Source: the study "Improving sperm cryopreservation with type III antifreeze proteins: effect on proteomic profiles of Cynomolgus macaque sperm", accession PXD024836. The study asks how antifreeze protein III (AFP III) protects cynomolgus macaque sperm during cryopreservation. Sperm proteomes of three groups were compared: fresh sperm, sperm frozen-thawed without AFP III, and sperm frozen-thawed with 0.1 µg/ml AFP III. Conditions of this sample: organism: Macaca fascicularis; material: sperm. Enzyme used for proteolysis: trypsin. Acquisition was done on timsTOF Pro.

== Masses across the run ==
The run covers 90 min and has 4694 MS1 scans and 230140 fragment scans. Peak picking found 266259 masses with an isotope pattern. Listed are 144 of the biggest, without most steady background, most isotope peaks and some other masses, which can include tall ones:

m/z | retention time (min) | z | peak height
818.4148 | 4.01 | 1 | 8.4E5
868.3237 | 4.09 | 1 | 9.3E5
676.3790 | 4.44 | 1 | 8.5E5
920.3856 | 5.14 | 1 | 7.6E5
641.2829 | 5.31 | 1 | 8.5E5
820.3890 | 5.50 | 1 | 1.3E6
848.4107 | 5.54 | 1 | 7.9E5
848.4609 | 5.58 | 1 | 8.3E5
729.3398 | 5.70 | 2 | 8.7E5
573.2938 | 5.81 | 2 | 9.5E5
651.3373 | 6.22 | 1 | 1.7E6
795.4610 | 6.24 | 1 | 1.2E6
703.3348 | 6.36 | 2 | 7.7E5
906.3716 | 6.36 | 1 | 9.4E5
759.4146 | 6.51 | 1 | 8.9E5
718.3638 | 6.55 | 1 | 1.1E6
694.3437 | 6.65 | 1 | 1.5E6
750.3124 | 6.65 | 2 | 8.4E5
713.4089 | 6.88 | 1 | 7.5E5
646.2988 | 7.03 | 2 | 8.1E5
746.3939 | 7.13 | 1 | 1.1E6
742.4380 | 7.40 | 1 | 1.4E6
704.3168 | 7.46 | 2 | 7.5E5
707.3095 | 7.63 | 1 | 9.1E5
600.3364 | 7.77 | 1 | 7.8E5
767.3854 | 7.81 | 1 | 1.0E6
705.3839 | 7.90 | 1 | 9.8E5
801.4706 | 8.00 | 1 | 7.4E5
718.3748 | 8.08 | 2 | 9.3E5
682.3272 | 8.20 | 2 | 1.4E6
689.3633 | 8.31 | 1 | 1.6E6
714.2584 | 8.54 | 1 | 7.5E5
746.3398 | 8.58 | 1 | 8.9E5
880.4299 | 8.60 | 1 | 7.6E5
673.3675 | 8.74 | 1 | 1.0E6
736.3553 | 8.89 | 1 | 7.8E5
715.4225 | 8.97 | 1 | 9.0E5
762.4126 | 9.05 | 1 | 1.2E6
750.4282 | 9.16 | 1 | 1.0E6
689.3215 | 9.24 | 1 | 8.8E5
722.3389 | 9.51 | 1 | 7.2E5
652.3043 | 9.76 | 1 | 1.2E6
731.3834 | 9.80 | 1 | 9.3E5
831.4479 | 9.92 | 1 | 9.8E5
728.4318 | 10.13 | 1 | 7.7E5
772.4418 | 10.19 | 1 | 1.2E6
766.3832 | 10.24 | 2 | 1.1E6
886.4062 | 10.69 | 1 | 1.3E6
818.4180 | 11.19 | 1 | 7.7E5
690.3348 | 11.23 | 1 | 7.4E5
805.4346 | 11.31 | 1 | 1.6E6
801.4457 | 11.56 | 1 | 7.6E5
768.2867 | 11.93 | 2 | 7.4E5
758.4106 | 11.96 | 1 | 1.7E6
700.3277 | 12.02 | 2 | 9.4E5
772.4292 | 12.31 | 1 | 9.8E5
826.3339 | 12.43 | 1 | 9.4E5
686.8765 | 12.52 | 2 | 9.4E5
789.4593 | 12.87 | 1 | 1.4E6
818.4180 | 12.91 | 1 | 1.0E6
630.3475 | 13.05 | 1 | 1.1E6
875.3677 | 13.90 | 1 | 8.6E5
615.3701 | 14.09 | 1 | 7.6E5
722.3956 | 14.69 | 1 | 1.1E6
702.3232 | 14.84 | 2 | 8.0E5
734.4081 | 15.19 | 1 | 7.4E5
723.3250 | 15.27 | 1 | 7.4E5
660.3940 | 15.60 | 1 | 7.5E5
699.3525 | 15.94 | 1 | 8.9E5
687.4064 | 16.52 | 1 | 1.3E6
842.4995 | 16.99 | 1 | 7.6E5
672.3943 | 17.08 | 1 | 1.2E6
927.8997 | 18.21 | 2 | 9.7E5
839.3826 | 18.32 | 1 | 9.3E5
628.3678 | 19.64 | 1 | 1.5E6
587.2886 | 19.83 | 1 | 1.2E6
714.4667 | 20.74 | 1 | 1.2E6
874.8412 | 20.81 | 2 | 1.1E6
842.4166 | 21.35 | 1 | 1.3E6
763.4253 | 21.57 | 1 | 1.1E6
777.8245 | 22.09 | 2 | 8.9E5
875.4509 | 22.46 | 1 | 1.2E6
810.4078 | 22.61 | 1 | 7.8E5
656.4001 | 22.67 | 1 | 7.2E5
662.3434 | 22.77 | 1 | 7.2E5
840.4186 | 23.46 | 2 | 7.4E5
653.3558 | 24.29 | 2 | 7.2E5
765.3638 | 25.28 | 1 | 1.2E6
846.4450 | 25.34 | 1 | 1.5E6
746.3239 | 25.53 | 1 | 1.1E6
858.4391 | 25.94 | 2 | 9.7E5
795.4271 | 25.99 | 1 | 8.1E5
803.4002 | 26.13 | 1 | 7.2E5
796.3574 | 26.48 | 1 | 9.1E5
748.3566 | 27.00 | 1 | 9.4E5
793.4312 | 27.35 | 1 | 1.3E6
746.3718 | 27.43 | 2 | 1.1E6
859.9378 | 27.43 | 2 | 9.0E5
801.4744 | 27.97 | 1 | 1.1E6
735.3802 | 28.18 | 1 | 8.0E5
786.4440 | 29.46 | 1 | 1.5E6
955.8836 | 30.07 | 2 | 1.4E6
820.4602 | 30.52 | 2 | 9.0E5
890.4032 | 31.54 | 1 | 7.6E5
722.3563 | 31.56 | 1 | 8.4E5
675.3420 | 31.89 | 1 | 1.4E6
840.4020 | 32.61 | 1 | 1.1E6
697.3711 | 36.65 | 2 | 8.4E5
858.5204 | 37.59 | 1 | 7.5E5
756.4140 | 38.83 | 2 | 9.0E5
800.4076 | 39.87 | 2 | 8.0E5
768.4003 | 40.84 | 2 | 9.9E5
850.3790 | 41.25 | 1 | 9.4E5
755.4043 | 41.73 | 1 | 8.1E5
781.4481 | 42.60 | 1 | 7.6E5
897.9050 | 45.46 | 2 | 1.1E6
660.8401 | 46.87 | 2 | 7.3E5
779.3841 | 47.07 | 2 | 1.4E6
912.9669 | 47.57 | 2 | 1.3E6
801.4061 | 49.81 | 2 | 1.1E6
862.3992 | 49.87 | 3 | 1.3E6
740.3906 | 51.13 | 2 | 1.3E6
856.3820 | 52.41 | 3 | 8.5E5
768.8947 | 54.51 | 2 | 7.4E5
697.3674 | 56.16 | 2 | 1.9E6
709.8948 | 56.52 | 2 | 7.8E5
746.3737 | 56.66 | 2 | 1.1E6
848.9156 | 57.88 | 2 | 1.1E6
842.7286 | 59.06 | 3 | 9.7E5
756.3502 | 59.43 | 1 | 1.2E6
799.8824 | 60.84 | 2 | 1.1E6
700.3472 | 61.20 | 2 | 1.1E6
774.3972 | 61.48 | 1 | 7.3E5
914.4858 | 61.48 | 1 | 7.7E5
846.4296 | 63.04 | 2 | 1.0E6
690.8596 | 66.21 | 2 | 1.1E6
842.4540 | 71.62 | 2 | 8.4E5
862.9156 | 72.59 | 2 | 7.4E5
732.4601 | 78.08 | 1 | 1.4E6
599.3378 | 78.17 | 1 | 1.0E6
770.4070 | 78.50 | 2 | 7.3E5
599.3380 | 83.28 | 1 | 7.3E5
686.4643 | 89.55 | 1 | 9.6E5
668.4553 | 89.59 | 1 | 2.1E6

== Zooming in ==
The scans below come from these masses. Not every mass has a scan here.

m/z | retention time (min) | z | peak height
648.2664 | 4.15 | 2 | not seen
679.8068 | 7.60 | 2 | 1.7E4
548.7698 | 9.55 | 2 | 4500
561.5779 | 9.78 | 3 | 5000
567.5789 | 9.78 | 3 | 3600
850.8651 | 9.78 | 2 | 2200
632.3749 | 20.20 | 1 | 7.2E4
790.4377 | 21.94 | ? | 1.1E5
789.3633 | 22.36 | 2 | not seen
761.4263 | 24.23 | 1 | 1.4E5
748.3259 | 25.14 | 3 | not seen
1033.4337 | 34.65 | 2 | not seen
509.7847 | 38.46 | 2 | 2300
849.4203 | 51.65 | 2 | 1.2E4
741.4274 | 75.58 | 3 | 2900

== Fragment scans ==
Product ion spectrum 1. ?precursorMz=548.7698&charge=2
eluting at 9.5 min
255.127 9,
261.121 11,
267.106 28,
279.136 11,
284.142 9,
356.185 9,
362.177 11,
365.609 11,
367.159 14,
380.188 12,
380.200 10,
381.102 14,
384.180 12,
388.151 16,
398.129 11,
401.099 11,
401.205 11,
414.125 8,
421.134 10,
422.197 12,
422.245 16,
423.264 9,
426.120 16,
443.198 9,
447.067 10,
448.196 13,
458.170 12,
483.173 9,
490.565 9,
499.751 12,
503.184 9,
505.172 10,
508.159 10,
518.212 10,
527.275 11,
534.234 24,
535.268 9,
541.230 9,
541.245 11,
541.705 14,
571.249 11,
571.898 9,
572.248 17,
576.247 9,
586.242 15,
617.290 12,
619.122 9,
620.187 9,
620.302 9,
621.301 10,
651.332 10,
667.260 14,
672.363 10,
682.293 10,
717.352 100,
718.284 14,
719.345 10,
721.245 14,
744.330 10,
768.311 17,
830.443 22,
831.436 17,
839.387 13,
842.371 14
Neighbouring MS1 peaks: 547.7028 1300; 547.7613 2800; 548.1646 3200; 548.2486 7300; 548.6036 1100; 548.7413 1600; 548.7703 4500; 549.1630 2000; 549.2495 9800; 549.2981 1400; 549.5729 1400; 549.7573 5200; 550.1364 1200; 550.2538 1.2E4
Peak identities:
y(5): 620.302
y(6): 717.352
y(7): 830.443
b(2): 267.106
b(3): 380.188
b(3)-H2O: 362.177
int(PEAC(+57.02)L): 571.249
Peptide: EHIPEAC(+57.02)LK [90%]

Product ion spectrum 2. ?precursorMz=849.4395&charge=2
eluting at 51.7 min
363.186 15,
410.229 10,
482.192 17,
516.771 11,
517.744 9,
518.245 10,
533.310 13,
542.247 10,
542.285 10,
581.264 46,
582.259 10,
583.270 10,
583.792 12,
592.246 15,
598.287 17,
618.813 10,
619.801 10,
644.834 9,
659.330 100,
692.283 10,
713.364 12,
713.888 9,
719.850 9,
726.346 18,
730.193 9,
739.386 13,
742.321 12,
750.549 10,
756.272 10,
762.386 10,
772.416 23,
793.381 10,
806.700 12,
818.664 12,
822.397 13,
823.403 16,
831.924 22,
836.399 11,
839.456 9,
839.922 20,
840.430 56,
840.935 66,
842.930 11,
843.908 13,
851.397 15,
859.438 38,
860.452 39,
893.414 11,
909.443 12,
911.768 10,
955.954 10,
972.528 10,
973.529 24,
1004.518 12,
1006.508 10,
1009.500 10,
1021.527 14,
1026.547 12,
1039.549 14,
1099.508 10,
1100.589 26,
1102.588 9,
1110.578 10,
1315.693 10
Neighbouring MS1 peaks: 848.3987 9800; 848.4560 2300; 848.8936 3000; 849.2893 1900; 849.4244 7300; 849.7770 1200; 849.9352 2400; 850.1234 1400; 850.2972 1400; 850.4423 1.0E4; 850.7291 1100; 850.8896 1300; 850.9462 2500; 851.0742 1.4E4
Peak identities:
y(3): 363.186
y(6): 659.330
y(7): 772.416
y(8): 859.438
y(9): 972.528
y(10): 1100.589
b(5): 598.287
b(6): 726.346
b(9): 1039.549
y(10)-NH3 2+: 542.285
b(4)-NH3: 482.192
b(5)-NH3: 581.264
b(7)-NH3: 822.397
b(8)-NH3: 909.443
b(9)-H2O: 1021.527
precursor-H2O 2+: 840.430
precursor-NH3 2+: 840.935
Peptide: QQQNVQLSLPQATDK [90%]

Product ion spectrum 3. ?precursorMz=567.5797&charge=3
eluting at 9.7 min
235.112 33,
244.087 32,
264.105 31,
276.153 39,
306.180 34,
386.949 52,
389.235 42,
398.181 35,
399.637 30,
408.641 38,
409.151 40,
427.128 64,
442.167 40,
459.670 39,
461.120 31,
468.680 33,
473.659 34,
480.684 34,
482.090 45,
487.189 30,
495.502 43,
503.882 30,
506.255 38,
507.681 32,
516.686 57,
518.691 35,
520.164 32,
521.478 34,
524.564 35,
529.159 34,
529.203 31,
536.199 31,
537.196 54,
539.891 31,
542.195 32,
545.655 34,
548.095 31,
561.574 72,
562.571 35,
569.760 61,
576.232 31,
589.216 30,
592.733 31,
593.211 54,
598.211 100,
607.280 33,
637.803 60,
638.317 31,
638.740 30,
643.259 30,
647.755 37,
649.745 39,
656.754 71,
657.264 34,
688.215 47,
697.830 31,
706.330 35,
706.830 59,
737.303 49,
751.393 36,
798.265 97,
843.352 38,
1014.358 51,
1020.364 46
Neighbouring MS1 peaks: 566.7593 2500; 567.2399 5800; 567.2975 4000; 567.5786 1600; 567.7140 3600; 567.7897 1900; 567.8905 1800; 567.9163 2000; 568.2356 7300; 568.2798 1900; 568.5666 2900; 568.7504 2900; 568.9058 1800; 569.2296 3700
Peak identities:
y(2): 276.153
y(3): 389.235
y(10) 2+: 637.803
y(11) 2+: 706.330
y(12) 3+: 524.564
b(6) 2+: 408.641
b(10) 2+: 656.754
b(6)-H2O: 798.265
b(6)-H2O 2+: 399.637
b(8)-H2O 2+: 516.686
b(9)-H2O 2+: 598.211
b(10)-H2O 2+: 647.755
precursor-H2O 3+: 561.574
int(HDFS): 487.189
y(11) 2+ M+1: 706.830
Peptide: EC(+57.02)HHHDFSYVIEK [90%]

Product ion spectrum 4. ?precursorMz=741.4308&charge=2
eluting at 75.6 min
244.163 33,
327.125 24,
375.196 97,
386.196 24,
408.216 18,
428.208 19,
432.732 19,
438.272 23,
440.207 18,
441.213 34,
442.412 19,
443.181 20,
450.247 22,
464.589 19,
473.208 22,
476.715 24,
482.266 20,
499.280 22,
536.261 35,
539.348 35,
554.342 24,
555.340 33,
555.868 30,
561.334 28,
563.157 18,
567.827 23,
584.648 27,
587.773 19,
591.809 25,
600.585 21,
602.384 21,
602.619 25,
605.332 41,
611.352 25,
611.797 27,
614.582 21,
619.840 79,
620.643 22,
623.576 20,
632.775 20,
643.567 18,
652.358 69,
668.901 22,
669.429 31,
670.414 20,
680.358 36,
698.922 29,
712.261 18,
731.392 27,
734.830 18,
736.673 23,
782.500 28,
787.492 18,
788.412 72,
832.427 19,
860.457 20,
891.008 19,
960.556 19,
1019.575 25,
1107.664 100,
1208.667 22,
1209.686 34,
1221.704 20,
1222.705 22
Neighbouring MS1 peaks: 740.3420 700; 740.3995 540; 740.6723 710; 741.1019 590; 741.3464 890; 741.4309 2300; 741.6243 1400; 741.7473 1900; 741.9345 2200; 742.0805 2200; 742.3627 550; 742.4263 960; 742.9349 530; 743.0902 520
Peak identities:
y(2): 244.163
y(6): 669.429
y(7): 782.500
y(10): 1107.664
y(10) 2+: 554.342
y(11): 1221.704
y(11) 2+: 611.352
b(3): 375.196
y(11) M+1: 1222.705
Peptide: FINPDLLVNVLPK [90%]

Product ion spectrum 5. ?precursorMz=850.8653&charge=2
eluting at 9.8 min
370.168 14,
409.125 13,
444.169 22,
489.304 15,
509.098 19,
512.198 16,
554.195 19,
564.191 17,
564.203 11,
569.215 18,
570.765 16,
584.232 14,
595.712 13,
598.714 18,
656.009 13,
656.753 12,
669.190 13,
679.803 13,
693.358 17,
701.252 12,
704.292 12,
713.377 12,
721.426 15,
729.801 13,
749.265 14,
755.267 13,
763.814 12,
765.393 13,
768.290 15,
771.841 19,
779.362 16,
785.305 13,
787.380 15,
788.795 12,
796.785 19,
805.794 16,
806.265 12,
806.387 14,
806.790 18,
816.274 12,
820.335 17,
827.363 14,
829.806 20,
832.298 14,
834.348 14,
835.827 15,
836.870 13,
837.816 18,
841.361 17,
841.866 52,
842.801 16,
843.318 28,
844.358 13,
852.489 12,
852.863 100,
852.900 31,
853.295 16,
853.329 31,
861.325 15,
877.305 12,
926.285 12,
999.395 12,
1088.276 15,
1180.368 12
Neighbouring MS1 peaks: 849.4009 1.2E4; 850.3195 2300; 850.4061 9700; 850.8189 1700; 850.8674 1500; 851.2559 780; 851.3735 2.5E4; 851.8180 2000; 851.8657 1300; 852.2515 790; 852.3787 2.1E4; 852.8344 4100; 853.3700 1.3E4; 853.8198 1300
Peak identities:
b(4): 564.203
b(5): 701.252
b(6): 816.274
b(10) 2+: 656.753
b(3)-H2O: 409.125
b(11)-H2O 2+: 704.292
precursor-H2O 2+: 841.866
Peptide: EC(+57.02)HHHDFSYVIEK [90%]

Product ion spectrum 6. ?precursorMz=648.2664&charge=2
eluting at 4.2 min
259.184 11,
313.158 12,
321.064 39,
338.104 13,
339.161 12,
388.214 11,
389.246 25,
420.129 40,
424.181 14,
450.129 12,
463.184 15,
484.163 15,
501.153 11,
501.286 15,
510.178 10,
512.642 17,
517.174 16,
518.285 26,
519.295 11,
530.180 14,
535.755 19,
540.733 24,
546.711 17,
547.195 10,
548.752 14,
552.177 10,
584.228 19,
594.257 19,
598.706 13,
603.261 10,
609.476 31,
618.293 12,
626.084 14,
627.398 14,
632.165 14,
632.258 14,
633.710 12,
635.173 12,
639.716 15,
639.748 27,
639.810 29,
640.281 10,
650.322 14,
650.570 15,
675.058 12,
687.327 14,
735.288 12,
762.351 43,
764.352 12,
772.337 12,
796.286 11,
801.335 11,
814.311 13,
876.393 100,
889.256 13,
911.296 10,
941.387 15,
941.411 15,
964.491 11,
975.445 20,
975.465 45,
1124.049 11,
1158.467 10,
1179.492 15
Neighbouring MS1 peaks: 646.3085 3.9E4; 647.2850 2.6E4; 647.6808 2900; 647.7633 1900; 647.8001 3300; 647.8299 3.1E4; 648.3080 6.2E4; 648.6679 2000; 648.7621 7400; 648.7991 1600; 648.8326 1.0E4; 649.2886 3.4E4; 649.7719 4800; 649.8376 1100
Peak identities:
y(3): 389.246
y(4): 518.285
y(6): 762.351
y(7): 876.393
y(8): 975.465
b(2): 321.064
b(3): 420.129
b(5)-NH3: 632.165
precursor-NH3 2+: 639.748
Peptide: C(+57.02)C(+57.02)VNDEENKK [98%]

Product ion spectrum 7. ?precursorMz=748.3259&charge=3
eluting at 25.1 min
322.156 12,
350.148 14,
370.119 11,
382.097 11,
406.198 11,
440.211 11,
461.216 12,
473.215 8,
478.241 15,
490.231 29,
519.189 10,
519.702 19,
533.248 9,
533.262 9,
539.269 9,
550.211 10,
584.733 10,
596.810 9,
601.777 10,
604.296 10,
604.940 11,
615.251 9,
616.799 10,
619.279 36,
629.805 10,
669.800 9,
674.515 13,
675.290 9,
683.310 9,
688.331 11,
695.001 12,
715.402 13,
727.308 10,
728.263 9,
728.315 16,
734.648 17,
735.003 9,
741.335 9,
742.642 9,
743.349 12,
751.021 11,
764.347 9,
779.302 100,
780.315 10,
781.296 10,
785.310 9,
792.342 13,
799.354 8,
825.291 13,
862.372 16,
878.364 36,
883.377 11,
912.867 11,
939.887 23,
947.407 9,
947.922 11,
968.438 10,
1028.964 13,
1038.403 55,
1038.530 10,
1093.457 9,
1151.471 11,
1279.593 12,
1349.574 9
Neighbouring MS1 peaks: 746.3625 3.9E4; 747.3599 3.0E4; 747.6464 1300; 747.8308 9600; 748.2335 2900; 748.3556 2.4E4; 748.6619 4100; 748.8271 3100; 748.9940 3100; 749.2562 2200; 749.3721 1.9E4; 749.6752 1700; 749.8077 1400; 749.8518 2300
Peak identities:
y(4): 490.231
y(5): 619.279
y(6): 779.302
y(7): 878.364
y(8): 1038.403
y(8) 2+: 519.702
y(9): 1151.471
y(14) 2+: 883.377
y(15) 2+: 947.407
y(16) 2+: 1028.964
b(2): 350.148
b(3): 478.241
b(6): 792.342
b(10) 2+: 683.310
y(4)-NH3: 473.215
b(3)-NH3: 461.216
a(2): 322.156
a(6): 764.347
precursor-NH3 3+: 742.642
int(PGC(+57.02)K(+43.01)E): 615.251
Peptide: WYKPGC(+57.02)K(+43.01)ELC(+57.02)VC(+57.02)ESNNR [90%]

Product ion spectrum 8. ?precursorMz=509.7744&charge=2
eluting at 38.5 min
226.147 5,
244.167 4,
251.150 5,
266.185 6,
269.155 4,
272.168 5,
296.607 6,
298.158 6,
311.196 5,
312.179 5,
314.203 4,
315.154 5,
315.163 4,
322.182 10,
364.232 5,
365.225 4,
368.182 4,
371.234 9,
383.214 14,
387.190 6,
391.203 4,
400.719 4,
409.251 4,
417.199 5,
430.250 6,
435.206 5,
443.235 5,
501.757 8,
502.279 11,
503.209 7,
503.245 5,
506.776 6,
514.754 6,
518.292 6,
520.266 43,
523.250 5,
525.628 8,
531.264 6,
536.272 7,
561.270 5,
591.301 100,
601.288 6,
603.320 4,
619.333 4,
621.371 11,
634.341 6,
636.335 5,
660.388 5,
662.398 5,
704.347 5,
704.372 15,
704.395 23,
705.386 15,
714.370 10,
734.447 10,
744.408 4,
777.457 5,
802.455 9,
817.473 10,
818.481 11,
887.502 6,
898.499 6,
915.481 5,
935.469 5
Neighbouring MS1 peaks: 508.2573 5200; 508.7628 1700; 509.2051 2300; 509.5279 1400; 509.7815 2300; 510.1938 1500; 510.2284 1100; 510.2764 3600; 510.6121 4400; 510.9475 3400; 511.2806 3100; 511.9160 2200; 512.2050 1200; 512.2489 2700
Peak identities:
y(2): 312.179
y(3): 383.214
y(4): 520.266
y(5): 591.301
y(6): 704.395
y(7): 817.473
y(7) 2+: 409.251
b(3): 315.163
b(6): 636.335
y(4)-NH3: 503.245
y(8)-NH3: 887.502
int(SLI): 314.203
int(AHAH): 417.199
y(7) M+1: 818.481
Peptide: NSLIAHAHR [99%]

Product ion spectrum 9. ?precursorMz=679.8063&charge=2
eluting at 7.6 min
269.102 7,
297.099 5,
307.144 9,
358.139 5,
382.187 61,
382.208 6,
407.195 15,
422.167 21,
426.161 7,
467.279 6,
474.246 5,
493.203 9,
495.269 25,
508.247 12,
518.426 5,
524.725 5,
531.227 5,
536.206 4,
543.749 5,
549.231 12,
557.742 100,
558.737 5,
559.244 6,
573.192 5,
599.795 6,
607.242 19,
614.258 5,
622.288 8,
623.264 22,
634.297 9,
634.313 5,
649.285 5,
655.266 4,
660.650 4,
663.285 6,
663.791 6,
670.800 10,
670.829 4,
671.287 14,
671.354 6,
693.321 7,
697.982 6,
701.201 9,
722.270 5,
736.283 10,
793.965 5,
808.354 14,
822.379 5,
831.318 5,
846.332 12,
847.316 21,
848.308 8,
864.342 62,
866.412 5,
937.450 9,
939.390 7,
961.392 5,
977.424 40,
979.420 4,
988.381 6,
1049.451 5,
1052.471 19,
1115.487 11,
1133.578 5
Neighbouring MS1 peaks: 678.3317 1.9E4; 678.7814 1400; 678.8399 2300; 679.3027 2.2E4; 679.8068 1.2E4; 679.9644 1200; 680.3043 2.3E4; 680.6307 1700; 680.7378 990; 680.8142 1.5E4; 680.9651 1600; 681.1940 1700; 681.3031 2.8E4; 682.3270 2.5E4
Peak identities:
y(2): 307.144
y(3): 422.167
y(4): 493.203
y(5): 607.242
y(6): 736.283
y(7): 864.342
y(8): 977.424
y(9) 2+: 557.742
y(10) 2+: 623.264
b(3): 382.187
b(4): 495.269
b(7): 866.412
b(8): 937.450
b(9): 1052.471
y(7)-H2O: 846.332
y(7)-NH3: 847.316
y(9)-NH3 2+: 549.231
y(10)-H2O 2+: 614.258
precursor-H2O 2+: 670.800
precursor-NH3 2+: 671.287
int(MH): 269.102
int(HIQE): 508.247
Peptide: LMHIQENADC(+57.02)K [99%]

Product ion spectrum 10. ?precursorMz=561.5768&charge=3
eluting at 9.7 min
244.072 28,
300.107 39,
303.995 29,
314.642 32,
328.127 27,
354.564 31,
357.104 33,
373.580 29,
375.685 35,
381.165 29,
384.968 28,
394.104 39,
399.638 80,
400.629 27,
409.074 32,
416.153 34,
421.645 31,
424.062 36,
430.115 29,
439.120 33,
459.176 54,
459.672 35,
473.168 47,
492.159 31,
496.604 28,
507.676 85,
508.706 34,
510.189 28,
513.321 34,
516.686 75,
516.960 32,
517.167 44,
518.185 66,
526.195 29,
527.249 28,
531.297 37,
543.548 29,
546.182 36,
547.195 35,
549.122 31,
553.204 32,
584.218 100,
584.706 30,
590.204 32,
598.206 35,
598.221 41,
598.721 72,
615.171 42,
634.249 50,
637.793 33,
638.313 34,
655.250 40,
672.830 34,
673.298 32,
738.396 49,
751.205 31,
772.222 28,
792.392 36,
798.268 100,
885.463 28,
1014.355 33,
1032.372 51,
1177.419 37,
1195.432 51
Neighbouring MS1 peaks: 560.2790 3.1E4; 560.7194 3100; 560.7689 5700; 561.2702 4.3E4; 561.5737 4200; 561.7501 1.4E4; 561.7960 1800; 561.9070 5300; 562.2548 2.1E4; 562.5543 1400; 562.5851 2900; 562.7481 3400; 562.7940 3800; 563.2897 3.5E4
Peak identities:
y(6): 738.396
y(7): 885.463
b(4): 546.182
b(6): 798.268
b(6) 2+: 399.638
b(7) 2+: 473.168
b(8): 1032.372
b(8) 2+: 516.686
b(9): 1195.432
b(9) 2+: 598.221
b(8)-H2O: 1014.355
b(8)-H2O 2+: 507.676
b(9)-H2O: 1177.419
a(2): 244.072
a(4): 518.185
Peptide: (-18.01)-EC(+57.02)HHHDFSYVIEK [35%]; anything else [65%]

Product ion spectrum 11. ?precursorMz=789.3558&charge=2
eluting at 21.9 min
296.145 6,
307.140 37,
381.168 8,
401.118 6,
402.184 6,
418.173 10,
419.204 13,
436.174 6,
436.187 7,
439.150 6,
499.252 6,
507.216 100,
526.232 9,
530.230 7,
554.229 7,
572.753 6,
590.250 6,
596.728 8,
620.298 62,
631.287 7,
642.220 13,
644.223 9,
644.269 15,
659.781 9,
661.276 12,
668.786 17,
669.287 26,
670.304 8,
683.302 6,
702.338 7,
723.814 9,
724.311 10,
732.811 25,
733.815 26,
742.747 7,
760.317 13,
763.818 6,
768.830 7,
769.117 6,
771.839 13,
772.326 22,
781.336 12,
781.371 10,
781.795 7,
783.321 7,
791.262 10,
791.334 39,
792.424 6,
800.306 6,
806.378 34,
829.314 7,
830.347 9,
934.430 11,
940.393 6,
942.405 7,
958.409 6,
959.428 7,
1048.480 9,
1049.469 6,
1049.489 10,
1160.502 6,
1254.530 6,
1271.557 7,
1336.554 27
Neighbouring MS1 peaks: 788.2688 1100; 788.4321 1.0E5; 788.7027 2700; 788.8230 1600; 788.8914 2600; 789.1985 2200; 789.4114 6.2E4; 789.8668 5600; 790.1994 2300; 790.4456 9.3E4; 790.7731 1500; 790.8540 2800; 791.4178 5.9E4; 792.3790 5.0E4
Peak identities:
y(2): 307.140
y(3): 436.187
y(4): 507.216
y(5): 620.298
y(6): 806.378
y(7): 934.430
y(8): 1048.480
y(10): 1336.554
y(10) 2+: 668.786
y(11) 2+: 732.811
b(3): 402.184
b(4): 530.230
b(5): 644.269
b(6): 772.326
b(7): 958.409
b(10): 1271.557
y(3)-H2O: 418.173
y(10)-H2O 2+: 659.781
y(11)-H2O 2+: 723.814
y(11)-NH3 2+: 724.311
b(7)-H2O: 940.393
b(10)-NH3: 1254.530
y(10) 2+ M+1: 669.287
y(8) M+1: 1049.489
Peptide: IQC(+57.02)QNQWLAEC(+57.02)K [99%]

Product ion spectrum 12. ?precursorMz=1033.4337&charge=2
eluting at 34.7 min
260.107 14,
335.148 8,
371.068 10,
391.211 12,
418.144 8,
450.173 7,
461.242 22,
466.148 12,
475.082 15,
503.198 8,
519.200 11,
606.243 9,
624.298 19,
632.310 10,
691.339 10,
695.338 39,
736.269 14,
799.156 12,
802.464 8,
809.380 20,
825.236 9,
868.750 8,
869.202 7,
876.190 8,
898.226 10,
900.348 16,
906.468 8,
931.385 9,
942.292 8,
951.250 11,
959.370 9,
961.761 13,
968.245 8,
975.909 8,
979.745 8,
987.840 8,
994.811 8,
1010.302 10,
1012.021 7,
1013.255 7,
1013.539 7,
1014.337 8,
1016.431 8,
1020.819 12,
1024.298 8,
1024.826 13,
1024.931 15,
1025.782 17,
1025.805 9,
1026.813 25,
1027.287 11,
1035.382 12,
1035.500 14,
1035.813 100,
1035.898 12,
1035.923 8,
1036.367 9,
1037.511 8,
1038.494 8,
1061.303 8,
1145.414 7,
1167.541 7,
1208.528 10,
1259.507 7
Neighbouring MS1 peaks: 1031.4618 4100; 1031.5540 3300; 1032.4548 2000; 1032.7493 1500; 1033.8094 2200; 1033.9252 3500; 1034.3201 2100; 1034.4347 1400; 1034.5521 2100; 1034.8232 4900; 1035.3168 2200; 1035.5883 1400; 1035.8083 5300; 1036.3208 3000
Peak identities:
y(4): 461.242
y(5): 624.298
y(6): 695.338
y(7): 809.380
b(5): 450.173
b(9): 900.348
b(6)-H2O: 519.200
precursor-NH3 2+: 1024.931
Peptide: STSSSSSEFEDLNAYASQR [90%]

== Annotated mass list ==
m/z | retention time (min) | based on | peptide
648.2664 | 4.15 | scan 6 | C(+57.02)C(+57.02)VNDEENKK
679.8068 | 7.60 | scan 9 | LMHIQENADC(+57.02)K
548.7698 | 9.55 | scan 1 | EHIPEAC(+57.02)LK
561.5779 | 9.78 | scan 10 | (-18.01)-EC(+57.02)HHHDFSYVIEK (only a guess)
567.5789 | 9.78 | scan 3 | EC(+57.02)HHHDFSYVIEK
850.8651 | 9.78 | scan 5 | EC(+57.02)HHHDFSYVIEK
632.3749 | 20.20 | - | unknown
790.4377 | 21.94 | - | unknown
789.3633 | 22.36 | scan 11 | IQC(+57.02)QNQWLAEC(+57.02)K
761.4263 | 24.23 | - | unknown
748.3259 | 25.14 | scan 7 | WYKPGC(+57.02)K(+43.01)ELC(+57.02)VC(+57.02)ESNNR
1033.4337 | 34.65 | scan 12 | STSSSSSEFEDLNAYASQR
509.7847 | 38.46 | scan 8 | NSLIAHAHR
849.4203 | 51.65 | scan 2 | QQQNVQLSLPQATDK
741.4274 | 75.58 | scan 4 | FINPDLLVNVLPK